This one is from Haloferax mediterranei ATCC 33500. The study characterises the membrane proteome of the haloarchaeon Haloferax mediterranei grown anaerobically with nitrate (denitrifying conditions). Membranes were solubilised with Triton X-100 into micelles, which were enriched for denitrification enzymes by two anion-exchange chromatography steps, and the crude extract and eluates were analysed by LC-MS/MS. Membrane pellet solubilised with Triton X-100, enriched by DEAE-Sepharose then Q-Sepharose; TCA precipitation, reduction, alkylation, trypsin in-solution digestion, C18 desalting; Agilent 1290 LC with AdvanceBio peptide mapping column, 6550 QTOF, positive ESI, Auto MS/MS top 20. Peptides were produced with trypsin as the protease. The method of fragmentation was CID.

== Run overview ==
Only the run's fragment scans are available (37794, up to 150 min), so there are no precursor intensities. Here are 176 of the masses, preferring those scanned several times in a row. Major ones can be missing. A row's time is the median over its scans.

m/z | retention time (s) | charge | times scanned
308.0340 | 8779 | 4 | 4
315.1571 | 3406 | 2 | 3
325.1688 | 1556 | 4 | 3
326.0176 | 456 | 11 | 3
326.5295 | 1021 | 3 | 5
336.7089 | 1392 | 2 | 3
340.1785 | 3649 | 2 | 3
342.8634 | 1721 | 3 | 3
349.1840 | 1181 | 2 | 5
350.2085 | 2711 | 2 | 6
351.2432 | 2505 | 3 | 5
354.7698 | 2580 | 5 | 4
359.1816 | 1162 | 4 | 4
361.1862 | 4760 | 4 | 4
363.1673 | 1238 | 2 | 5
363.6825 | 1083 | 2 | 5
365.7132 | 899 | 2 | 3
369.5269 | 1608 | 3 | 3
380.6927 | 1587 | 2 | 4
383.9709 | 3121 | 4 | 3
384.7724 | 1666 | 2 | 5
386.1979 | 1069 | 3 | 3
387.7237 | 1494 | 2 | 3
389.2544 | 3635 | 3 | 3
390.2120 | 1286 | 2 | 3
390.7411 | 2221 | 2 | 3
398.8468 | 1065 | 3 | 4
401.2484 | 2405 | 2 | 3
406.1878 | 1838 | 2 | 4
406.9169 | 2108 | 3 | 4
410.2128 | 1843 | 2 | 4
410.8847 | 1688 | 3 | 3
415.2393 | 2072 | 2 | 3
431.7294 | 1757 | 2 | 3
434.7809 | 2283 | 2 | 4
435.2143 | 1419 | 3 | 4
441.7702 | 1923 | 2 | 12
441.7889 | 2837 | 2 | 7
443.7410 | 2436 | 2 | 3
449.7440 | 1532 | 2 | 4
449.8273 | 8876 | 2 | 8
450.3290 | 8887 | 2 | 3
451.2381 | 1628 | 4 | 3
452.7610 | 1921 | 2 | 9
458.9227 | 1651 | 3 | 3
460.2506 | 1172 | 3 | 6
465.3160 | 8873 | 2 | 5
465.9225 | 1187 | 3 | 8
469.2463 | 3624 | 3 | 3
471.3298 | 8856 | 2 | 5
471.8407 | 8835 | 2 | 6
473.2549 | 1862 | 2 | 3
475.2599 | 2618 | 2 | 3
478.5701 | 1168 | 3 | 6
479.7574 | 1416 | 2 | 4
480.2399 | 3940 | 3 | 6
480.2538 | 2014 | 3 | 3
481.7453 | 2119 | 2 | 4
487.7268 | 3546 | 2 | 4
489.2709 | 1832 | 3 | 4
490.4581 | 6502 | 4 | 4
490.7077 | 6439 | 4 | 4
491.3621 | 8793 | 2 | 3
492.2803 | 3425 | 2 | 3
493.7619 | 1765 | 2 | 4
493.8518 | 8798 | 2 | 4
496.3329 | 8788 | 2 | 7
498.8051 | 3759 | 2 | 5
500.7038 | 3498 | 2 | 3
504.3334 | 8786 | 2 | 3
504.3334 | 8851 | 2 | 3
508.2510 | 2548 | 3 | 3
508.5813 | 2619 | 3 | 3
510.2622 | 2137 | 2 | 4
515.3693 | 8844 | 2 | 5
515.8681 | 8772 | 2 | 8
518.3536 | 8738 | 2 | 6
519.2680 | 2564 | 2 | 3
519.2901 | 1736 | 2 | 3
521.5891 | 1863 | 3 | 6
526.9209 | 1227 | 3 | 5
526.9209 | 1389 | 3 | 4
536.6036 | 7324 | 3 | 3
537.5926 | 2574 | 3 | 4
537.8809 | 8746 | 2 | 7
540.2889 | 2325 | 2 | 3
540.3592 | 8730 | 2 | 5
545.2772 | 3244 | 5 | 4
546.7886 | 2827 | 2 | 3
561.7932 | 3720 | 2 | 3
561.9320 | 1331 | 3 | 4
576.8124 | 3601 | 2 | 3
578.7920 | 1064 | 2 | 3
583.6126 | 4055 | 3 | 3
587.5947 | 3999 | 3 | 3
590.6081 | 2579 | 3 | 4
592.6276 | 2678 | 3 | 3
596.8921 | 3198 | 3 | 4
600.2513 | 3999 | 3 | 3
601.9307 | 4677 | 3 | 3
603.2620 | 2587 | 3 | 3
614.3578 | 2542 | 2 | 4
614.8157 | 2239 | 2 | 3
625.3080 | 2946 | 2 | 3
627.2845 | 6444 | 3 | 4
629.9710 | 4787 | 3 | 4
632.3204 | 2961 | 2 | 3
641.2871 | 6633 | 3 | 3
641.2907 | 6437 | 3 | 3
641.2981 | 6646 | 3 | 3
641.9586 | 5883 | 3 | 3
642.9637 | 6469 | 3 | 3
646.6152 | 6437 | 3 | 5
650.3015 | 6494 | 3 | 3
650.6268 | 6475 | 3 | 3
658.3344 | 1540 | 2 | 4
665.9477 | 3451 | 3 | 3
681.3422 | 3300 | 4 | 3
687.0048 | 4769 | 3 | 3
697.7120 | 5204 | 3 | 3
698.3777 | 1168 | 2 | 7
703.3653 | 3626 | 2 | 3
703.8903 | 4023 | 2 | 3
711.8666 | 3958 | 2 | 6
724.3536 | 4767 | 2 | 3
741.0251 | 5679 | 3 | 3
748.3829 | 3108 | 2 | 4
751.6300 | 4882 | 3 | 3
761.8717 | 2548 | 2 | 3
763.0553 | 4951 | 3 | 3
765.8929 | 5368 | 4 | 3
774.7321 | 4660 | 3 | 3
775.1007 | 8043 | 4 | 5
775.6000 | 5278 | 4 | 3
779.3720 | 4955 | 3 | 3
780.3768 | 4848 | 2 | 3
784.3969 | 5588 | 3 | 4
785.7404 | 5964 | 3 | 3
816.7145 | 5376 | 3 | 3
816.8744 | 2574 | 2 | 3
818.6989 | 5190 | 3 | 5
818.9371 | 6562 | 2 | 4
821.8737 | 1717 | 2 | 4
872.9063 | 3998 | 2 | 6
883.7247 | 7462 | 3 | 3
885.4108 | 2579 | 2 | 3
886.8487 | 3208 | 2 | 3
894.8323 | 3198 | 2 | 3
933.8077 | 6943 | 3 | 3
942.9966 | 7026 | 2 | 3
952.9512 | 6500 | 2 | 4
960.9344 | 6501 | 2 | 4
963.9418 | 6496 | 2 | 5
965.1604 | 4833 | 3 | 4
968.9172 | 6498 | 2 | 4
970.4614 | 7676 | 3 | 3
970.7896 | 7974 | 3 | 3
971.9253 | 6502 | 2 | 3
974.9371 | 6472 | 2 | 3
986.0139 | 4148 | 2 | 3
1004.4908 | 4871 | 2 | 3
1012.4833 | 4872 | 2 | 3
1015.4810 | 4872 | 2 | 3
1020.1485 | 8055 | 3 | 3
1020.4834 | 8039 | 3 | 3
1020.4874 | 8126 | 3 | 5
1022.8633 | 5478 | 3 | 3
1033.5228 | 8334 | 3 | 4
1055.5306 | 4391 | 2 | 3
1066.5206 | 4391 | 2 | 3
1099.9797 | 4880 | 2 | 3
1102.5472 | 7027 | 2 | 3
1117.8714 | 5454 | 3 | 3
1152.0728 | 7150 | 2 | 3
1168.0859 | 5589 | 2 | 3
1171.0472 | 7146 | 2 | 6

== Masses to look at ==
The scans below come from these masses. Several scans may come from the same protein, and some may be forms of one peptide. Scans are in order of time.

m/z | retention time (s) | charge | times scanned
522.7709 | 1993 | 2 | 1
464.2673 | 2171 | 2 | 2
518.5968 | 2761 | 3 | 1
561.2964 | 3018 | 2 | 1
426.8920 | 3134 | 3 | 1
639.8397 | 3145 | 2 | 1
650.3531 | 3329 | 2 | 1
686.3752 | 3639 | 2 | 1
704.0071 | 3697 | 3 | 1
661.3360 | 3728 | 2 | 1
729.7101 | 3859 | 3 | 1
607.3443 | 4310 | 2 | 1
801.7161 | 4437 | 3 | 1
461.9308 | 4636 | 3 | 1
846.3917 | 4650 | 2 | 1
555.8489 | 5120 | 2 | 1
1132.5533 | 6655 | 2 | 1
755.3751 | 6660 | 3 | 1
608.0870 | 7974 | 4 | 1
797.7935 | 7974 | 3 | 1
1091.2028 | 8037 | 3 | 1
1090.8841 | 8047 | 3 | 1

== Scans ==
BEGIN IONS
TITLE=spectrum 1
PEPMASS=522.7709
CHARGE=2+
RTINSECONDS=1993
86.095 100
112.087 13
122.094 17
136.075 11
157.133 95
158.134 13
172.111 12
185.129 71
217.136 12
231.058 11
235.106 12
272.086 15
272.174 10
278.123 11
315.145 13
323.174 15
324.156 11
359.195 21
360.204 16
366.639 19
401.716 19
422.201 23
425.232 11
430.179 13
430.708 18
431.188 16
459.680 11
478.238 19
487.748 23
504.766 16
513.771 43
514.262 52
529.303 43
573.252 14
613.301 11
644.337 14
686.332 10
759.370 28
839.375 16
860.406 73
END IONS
Top hit: ALTDDGISPR
Match probability: 99%
Lower-ranked matches: none
Identified fragments: 86.095 [imm L/I]; 157.133 [a2]; 860.406 [y8]; 185.129 [b2]; 514.262 [precursor-NH3 2+]; 513.771 [precursor-H2O 2+]; 529.303 [y5]; 759.370 [y7]; 422.201 [y8-NH3 2+]; 478.238 [y9-H2O 2+]; 430.708 [y8 2+]; 573.252 [b6]; 644.337 [y6]; 112.087 [imm R-NH3]; 158.134 [a2 isotope]; 686.332 [b7]; 272.174 [y2]

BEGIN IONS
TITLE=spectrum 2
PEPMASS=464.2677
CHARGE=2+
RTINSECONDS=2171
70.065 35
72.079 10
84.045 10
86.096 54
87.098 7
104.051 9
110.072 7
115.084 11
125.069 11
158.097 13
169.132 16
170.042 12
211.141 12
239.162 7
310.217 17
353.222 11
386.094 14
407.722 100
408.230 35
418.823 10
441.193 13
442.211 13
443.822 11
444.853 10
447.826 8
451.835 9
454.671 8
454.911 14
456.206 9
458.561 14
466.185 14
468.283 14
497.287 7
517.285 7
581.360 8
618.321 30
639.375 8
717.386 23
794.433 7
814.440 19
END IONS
Top hit: IPVSAIGDR
Match probability: 99%
Lower-ranked matches: none
Identified fragments: 407.722 [y8 2+]; 86.096 [imm L/I]; 70.065 [imm P]; 618.321 [y6]; 717.386 [y7]; 814.440 [y8]; 310.217 [b3]; 468.283 [b5]; 211.141 [b2]; 72.079 [imm V]; 581.360 [b6]; 87.098 [imm L/I isotope]

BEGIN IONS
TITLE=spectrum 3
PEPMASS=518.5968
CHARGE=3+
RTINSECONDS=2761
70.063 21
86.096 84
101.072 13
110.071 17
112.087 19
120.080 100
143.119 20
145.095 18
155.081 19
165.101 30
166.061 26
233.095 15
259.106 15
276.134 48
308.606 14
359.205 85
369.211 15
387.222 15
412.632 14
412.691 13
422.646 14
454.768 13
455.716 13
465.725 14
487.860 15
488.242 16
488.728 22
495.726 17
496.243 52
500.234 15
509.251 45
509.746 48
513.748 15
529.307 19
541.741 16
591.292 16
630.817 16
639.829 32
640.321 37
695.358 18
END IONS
Top hit: FQPHALTDDGISPR
Match probability: 90%
Lower-ranked matches: none
Identified fragments: 120.080 [imm F]; 359.205 [y3]; 86.096 [imm L/I]; 276.134 [b2]; 639.829 [y12 2+]; 70.063 [imm P]; 112.087 [imm R-NH3]; 529.307 [y5]; 110.071 [imm H]; 541.741 [b10 2+]; 630.817 [y12-H2O 2+]; 591.292 [y11 2+]; 259.106 [b2-NH3]; 455.716 [b8 2+]

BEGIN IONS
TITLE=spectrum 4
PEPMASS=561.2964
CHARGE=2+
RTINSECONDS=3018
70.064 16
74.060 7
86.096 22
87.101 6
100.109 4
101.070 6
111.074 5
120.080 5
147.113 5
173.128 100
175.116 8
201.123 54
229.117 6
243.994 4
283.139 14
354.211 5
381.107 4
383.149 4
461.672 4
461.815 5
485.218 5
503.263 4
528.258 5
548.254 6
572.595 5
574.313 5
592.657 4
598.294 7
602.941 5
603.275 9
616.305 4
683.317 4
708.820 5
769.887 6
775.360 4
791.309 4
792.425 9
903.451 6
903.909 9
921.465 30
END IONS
Top hit: TVEAFNLAEK
Match probability: 90%
Lower-ranked matches: none
Identified fragments: 173.128 [a2]; 201.123 [b2]; 921.465 [y8]; 86.096 [imm L/I]; 792.425 [y7]; 74.060 [a1]; 903.451 [y8-H2O]; 229.117 [internal VE]; 574.313 [y5]; 147.113 [y1]; 120.080 [imm F]

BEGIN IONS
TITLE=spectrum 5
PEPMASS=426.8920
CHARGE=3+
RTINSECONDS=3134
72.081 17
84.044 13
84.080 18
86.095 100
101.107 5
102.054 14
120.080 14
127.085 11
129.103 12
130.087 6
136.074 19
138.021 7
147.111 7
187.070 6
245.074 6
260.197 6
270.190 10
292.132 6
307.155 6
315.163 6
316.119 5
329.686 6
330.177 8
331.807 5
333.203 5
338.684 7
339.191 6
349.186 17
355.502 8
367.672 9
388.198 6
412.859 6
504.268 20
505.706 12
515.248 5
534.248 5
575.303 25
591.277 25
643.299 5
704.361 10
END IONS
Top hit: FKADELADEIK
Match probability: 99%
Lower-ranked matches: none
Identified fragments: 86.095 [imm L/I]; 575.303 [y5]; 591.277 [b5]; 504.268 [y4]; 84.080 [imm K-NH3]; 120.080 [imm F]; 102.054 [imm E]; 84.044 [imm E-H2O]; 129.103 [y1-H2O]; 704.361 [b6]; 330.177 [b3-NH3]; 147.111 [y1]; 245.074 [internal DE]; 130.087 [y1-NH3]; 260.197 [y2]; 187.070 [internal AD]; 101.107 [imm K]

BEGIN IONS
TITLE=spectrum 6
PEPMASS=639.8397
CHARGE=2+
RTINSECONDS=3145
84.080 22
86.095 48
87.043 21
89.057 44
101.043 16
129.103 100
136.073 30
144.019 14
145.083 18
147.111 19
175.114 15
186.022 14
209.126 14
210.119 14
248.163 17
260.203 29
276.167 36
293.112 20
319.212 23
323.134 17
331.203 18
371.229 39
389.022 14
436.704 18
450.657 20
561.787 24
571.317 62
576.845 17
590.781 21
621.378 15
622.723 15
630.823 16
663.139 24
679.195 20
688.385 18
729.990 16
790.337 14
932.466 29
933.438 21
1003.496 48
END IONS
Top hit: FKADELADEIK
Match probability: 90%
Lower-ranked matches: none
Identified fragments: 129.103 [y1-H2O]; 86.095 [imm L/I]; 1003.496 [y9]; 371.229 [y3-H2O]; 276.167 [b2]; 932.466 [y8]; 319.212 [a3]; 84.080 [imm K-NH3]; 147.111 [y1]; 688.385 [y6]; 436.704 [b8-H2O 2+]; 630.823 [precursor-H2O 2+]

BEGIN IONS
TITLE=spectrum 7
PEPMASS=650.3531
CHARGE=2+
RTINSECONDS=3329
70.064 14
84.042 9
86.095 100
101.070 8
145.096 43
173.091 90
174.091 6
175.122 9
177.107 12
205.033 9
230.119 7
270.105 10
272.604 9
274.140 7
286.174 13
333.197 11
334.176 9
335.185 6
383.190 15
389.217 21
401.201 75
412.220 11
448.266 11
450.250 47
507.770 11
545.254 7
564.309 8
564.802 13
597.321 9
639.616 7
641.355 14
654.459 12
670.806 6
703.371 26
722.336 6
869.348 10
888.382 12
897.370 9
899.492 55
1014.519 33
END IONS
Top hit: TAIDPVQSVVDR
Match probability: 99%
Lower-ranked matches: none
Identified fragments: 86.095 [imm L/I]; 173.091 [b2]; 401.201 [b4]; 899.492 [y8]; 450.250 [y8 2+]; 145.096 [a2]; 1014.519 [y9]; 703.371 [y6]; 389.217 [y3]; 383.190 [b4-H2O]; 70.064 [imm P]; 641.355 [precursor-H2O 2+]; 286.174 [b3]; 412.220 [internal PVQS]; 507.770 [y9 2+]; 175.122 [y1]; 597.321 [b6]; 101.070 [imm Q]; 564.309 [y10 2+]

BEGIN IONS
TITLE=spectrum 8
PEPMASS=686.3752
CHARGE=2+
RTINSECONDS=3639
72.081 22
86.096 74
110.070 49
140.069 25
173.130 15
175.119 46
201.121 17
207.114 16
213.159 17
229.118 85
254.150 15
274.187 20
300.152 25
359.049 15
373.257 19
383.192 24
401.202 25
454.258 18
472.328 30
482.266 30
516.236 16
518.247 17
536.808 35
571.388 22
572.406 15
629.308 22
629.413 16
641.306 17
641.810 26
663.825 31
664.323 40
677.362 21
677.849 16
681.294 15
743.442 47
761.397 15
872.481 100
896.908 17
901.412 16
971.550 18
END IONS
Top hit: LDATVEDGVVVVR
Match probability: 99%
Lower-ranked matches: none
Identified fragments: 872.481 [y8]; 229.118 [b2]; 86.096 [imm L/I]; 743.442 [y7]; 175.119 [y1]; 536.808 [y10 2+]; 472.328 [y4]; 482.266 [b5-H2O]; 300.152 [b3]; 401.202 [b4]; 383.192 [b4-H2O]; 629.308 [b6]; 571.388 [y5]; 72.081 [imm V]; 677.362 [precursor-H2O 2+]; 274.187 [y2]; 373.257 [y3]; 971.550 [y9]; 201.121 [a2]

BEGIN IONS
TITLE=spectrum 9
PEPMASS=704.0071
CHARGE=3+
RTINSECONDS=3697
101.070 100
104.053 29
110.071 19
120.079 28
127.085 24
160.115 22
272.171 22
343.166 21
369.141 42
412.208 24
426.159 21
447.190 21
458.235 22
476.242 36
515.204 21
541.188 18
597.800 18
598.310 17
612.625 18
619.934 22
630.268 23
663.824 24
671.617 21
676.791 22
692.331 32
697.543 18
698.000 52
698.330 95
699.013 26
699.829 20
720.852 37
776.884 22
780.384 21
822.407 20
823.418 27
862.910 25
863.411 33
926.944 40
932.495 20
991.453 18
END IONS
Top hit: QEQGDLNMMLQGGHGEIPR
Match probability: 90%
Lower-ranked matches: none
Identified fragments: 101.070 [a1]; 698.330 [precursor-NH3 3+]; 698.000 [precursor-H2O 3+]; 369.141 [b3-NH3]; 926.944 [y17 2+]; 863.411 [y16 2+ isotope]; 104.053 [imm M]; 862.910 [y16 2+]; 776.884 [y14 2+]; 272.171 [y2]; 426.159 [b4-NH3]; 822.407 [y8]; 110.071 [imm H]; 597.800 [y11 2+]; 991.453 [y18 2+]; 541.188 [b5-NH3]

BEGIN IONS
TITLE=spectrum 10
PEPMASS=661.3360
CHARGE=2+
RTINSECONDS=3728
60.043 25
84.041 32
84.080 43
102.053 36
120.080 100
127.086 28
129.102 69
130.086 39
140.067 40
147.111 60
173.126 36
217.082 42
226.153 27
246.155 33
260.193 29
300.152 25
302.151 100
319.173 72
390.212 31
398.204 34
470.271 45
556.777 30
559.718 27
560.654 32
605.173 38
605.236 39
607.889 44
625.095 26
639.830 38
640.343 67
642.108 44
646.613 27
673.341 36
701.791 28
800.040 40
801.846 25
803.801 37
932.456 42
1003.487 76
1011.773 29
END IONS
Top hit: FK[Carbamyl]ADELADEIK
Match probability: 35%
Lower-ranked matches: [Carbamyl]-FKADELADEIK, 5%
Identified fragments for the leading candidate: 120.080 [imm F]; 302.151 [b2-NH3]; 1003.487 [y9]; 319.173 [b2]; 129.102 [y1-H2O]; 147.111 [y1]; 84.080 [imm K-NH3]; 932.456 [y8]; 130.086 [y1-NH3]; 102.053 [imm E]; 390.212 [b3]; 260.193 [y2]; 300.152 [internal LAD]

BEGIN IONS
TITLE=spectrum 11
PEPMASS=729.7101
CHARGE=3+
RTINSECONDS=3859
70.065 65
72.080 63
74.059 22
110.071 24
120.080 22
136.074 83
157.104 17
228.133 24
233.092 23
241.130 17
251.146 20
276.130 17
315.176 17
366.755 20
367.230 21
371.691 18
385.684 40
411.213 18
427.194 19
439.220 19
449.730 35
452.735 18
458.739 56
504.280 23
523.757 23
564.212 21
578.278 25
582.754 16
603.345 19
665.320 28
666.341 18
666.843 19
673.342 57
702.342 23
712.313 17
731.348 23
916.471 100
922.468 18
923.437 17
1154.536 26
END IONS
Top hit: VHGVALDETYSVPDTVTVER
Match probability: 90%
Lower-ranked matches: none
Identified fragments: 916.471 [y8]; 136.074 [imm Y]; 70.065 [imm P]; 72.080 [imm V]; 458.739 [y8 2+]; 449.730 [y8-H2O 2+]; 1154.536 [b11-H2O]; 110.071 [imm H]; 228.133 [internal GVA]; 504.280 [y4]; 74.059 [imm T]; 603.345 [y5]; 411.213 [b8 2+]; 452.735 [b9-H2O 2+]; 922.468 [b9]

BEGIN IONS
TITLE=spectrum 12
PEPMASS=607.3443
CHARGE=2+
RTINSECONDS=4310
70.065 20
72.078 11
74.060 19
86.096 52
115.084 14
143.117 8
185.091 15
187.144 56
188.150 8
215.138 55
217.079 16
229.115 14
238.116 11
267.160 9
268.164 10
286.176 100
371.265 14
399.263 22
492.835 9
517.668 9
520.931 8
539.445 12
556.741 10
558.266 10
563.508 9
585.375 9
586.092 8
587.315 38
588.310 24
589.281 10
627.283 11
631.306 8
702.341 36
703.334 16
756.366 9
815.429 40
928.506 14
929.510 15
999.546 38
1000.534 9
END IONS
Top hit: unidentified

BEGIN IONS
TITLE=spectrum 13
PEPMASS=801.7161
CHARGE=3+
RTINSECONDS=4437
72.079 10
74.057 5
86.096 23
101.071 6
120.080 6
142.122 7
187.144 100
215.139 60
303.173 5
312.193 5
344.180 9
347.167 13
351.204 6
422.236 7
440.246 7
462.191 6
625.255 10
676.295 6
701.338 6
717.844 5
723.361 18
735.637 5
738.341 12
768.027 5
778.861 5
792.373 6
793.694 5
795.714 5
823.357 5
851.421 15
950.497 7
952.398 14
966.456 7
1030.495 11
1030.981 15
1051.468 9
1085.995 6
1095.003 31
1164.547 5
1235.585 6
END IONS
Top hit: TIEENLDELHDGSVIIYDGDR
Match probability: 90%
Lower-ranked matches: none
Identified fragments: 187.144 [a2]; 215.139 [b2]; 1095.003 [y19 2+]; 86.096 [imm L/I]; 851.421 [y7]; 347.167 [y3]; 738.341 [y6]; 1030.495 [y18 2+]; 625.255 [y5]; 72.079 [imm V]; 344.180 [b3]; 950.497 [y8]; 462.191 [y4]; 1085.995 [y19-H2O 2+]; 795.714 [precursor-H2O 3+]; 768.027 [y20 3+]
Probably mixed in: SAPIALVEFEDEQR (2+, m/z 802.40): 823.357 [y6]; 952.398 [y7]; 1051.468 [y8]; 1164.547 [y9]; 1235.585 [y10]

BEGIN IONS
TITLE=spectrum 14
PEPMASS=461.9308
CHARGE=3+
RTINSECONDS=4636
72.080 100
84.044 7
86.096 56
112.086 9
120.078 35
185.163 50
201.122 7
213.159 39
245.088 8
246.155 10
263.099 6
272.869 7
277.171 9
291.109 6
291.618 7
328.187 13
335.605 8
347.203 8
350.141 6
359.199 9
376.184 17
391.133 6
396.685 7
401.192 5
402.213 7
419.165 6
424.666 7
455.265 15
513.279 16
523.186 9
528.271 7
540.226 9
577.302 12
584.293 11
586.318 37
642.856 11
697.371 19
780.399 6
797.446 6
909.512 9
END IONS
Top hit: VLFDLVLNHSAR
Match probability: 99%
Lower-ranked matches: none
Identified fragments: 72.080 [imm V]; 86.096 [imm L/I]; 185.163 [a2]; 213.159 [b2]; 586.318 [y10 2+]; 120.078 [imm F]; 697.371 [y6]; 376.184 [internal LFD]; 455.265 [y8 2+]; 328.187 [internal DLV]; 577.302 [y10-H2O 2+]; 584.293 [y5]; 642.856 [y11 2+]; 246.155 [y2]; 112.086 [imm R-NH3]; 909.512 [y8]

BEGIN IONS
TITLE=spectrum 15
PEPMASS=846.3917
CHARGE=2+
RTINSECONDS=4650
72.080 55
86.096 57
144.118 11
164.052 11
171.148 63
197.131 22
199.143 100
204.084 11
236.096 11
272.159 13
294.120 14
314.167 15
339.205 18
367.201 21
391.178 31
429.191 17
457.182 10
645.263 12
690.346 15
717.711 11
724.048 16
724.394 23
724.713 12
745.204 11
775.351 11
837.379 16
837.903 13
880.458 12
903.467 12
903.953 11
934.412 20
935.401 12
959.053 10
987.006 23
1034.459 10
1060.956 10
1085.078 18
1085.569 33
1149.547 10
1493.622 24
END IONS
Top hit: VVDDDTIDEWLDEK
Match probability: 99%
Lower-ranked matches: none
Identified fragments: 199.143 [b2]; 171.148 [a2]; 86.096 [imm L/I]; 72.080 [imm V]; 391.178 [y3]; 1493.622 [y12]; 934.412 [y7]; 429.191 [b4]; 837.379 [precursor-H2O 2+]; 690.346 [y5]; 314.167 [b3]; 645.263 [b6]

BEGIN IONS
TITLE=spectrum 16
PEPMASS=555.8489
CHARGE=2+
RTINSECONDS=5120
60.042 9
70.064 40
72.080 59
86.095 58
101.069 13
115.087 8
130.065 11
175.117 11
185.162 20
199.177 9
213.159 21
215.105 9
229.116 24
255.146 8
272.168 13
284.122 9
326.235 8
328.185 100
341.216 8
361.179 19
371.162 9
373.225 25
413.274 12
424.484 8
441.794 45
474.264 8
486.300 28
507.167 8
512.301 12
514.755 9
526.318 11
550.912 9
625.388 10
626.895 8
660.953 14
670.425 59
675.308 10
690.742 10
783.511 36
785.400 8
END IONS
Top hit: LDVLIALTPR
Match probability: 99%
Lower-ranked matches: none
Identified fragments: 328.185 [b3]; 72.080 [imm V]; 670.425 [y6]; 86.095 [imm L/I]; 441.794 [y8 2+]; 70.064 [imm P]; 783.511 [y7]; 486.300 [y4]; 373.225 [y3]; 229.116 [b2]; 213.159 [internal VL]; 185.162 [internal VL-CO]; 272.168 [y2]; 175.117 [y1]; 625.388 [b6]; 255.146 [y2-NH3]

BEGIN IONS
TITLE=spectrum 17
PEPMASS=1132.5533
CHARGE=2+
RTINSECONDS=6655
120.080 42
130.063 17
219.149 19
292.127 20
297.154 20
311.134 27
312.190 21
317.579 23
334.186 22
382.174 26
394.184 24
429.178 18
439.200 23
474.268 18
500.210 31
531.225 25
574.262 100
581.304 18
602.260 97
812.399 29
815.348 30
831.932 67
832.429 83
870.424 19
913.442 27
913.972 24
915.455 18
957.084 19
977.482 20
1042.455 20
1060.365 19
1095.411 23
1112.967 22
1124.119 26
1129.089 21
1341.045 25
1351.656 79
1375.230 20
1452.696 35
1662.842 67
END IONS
Top hit: FYAGYPITPATNVMEYLTGR
Match probability: 90%
Lower-ranked matches: none
Identified fragments: 574.262 [a5]; 602.260 [b5]; 832.429 [y15 2+ isotope]; 1351.656 [y12]; 831.932 [y15 2+]; 1662.842 [y15]; 120.080 [imm F]; 1452.696 [y13]; 812.399 [b7]; 913.442 [b8]; 311.134 [b2]; 382.174 [b3]; 439.200 [b4]; 312.190 [internal PIT]; 977.482 [y18 2+]; 292.127 [internal YAG]

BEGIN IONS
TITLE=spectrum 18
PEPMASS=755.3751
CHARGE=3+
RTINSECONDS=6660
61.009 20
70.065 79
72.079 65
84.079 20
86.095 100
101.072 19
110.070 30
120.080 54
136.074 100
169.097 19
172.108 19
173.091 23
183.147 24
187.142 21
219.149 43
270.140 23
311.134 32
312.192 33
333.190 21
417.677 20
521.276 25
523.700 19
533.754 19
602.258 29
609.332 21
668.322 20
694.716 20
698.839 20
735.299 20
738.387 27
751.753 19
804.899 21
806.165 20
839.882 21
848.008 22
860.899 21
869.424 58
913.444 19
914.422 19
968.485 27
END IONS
The same neutral mass as scan 17, in a different charge state and at about the same time. Shared peaks include that scan's b2, b5 and b8.
Top hit: FYAGYPITPATNVMEYLTGR
Match probability: 90%
Lower-ranked matches: none
Identified fragments: 136.074 [imm Y]; 86.095 [imm L/I]; 70.065 [imm P]; 72.079 [imm V]; 869.424 [y7]; 120.080 [imm F]; 312.192 [internal PIT]; 311.134 [b2]; 602.258 [b5]; 738.387 [y6]; 968.485 [y8]; 173.091 [internal AT]; 333.190 [y3]; 609.332 [y5]; 169.097 [internal PA]; 913.444 [b8]

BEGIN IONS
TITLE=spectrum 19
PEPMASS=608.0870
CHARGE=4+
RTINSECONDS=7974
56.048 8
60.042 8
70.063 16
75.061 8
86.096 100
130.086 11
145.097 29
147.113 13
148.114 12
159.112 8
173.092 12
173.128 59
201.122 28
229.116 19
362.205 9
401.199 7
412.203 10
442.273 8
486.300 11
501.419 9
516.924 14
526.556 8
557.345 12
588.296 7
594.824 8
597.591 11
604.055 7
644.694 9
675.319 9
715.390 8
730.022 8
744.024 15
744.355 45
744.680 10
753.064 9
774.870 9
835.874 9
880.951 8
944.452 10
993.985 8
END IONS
Top hit: TAIDPVQSVVDRLDVLIALTPR, carrying a potassium ion in place of a proton (+37.956 Da) at an undetermined site
Match probability: 30%
Lower-ranked matches: none
Identified fragments: 86.096 [imm L/I]; 145.097 [a2]; 70.063 [imm P]; 173.092 [b2]; 557.345 [y5]; 486.300 [y4]; 644.694 [y17 3+]; 715.390 [y19 3+]; 401.199 [b4]

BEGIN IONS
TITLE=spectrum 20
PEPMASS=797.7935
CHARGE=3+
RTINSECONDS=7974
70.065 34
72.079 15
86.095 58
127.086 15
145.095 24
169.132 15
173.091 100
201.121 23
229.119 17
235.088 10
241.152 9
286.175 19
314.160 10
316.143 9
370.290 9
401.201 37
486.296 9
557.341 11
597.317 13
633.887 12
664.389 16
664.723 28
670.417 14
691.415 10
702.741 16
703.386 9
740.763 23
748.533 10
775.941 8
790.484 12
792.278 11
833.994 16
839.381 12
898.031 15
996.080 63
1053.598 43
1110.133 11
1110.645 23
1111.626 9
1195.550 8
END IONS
Relative to scan 7, this peptide measures about 1091.67 Da heavier. Recurring here: that scan's b2, b3, b4 and b6. Moved by the same mass, divided by the ion's charge: that scan's y8 2+ to 996.080 (y18 2+ here), y9 2+ to 1053.598 (y19 2+ here), y10 2+ to 1110.133 (y20 2+ here).
Top hit: TAIDPVQSVVDRLDVLIALTPR
Match probability: 99%
Lower-ranked matches: none
Identified fragments: 173.091 [b2]; 996.080 [y18 2+]; 86.095 [imm L/I]; 1053.598 [y19 2+]; 401.201 [b4]; 70.065 [imm P]; 145.095 [a2]; 201.121 [internal ID-CO]; 286.175 [b3]; 229.119 [internal ID]; 833.994 [y15 2+]; 72.079 [imm V]; 898.031 [y16 2+]; 670.417 [y6]; 597.317 [b6]; 633.887 [y11 2+]; 790.484 [y14 2+]; 557.341 [y5]; 1110.133 [y20 2+]; 691.415 [y12 2+]; 486.296 [y4]

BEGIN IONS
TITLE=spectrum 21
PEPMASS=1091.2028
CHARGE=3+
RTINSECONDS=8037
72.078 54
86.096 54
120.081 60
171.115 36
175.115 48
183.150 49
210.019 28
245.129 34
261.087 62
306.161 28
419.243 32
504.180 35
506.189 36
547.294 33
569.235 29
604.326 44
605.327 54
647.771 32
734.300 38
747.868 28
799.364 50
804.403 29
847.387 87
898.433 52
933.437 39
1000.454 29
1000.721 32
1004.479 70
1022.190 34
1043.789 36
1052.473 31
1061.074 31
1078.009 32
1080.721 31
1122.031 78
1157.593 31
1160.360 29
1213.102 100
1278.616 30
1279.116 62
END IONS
Top hit: STMADVEIPEGMVGLDVPLQ[Deamidated]ALAEEAGGAIMR
Match probability: 75%
Lower-ranked matches: none
Identified fragments: 1213.102 [y24 2+]; 847.387 [b8]; 1004.479 [y10]; 72.078 [imm V]; 86.096 [imm L/I]; 604.326 [y6]; 933.437 [y9]; 734.300 [b7]; 506.189 [b5]; 547.294 [y5]; 419.243 [y3]; 804.403 [y8]; 306.161 [y2]

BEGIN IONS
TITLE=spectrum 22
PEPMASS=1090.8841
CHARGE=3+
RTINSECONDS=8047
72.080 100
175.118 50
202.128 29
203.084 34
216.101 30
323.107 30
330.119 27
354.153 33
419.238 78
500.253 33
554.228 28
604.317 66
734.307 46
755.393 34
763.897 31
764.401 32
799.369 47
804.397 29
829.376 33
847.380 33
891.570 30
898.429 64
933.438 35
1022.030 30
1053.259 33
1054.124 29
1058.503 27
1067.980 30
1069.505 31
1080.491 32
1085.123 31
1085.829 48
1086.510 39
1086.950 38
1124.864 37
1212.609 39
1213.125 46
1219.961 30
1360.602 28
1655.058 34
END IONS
Top hit: STMADVEIPEGMVGLDVPLQALAEEAGGAIMR
Match probability: 90%
Lower-ranked matches: none
Identified fragments: 72.080 [imm V]; 419.238 [y3]; 604.317 [y6]; 175.118 [y1]; 1212.609 [y24 2+]; 933.438 [y9]; 829.376 [b8-H2O]; 847.380 [b8]; 764.401 [y15 2+ isotope]; 763.897 [y15 2+]; 804.397 [y8]; 1360.602 [b13]

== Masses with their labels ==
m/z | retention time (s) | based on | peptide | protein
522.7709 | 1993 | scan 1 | ALTDDGISPR | korA
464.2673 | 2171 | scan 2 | IPVSAIGDR | amy4
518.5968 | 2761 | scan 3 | FQPHALTDDGISPR | korA
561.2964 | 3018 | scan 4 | TVEAFNLAEK | korA
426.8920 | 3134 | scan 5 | FKADELADEIK | korA
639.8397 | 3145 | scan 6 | FKADELADEIK | korA
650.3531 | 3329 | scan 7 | TAIDPVQSVVDR | korA
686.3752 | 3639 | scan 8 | LDATVEDGVVVVR | amy4
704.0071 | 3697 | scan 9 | QEQGDLNMMLQGGHGEIPR | korA
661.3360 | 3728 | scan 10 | FK[Carbamyl]ADELADEIK (only a guess) | korA, if the peptide is right
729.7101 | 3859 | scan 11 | VHGVALDETYSVPDTVTVER | amy4
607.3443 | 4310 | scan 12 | not assigned | -
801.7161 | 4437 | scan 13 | TIEENLDELHDGSVIIYDGDR | korA
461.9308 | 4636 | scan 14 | VLFDLVLNHSAR | amy4
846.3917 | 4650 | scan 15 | VVDDDTIDEWLDEK | korA
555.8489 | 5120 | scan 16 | LDVLIALTPR | korA
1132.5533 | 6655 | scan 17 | FYAGYPITPATNVMEYLTGR | korA
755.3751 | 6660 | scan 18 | FYAGYPITPATNVMEYLTGR | korA
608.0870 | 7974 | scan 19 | TAIDPVQSVVDRLDVLIALTPR plus a potassium ion in place of a proton (+37.956 Da), site not determined (only a guess) | korA, if the peptide is right
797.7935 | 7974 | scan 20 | TAIDPVQSVVDRLDVLIALTPR | korA
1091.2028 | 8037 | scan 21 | STMADVEIPEGMVGLDVPLQ[Deamidated]ALAEEAGGAIMR (uncertain) | korA, if the peptide is right
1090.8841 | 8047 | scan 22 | STMADVEIPEGMVGLDVPLQALAEEAGGAIMR | korA

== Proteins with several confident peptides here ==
- Scans 1, 3, 4, 5, 6, 7, 9, 13, 15, 16, 17, 18, 20 and 22: 12 peptides of 2-oxoglutarate synthase subunit KorA (korA, I3R2X3). These scans cover residues 56-130, 218-237, 312-330, 345-354, 391-404, 407-420 and 566-576 of its 586 residues. Scans 10, 19 and 21 may belong here too.
- Scans 2, 8, 11 and 14: 4 peptides of Glucan 1,4-alpha-maltohydrolase /alpha-glucosidase (amy4, I3R5J6). These scans cover residues 140-152, 194-202, 205-224 and 387-398 of its 707 residues.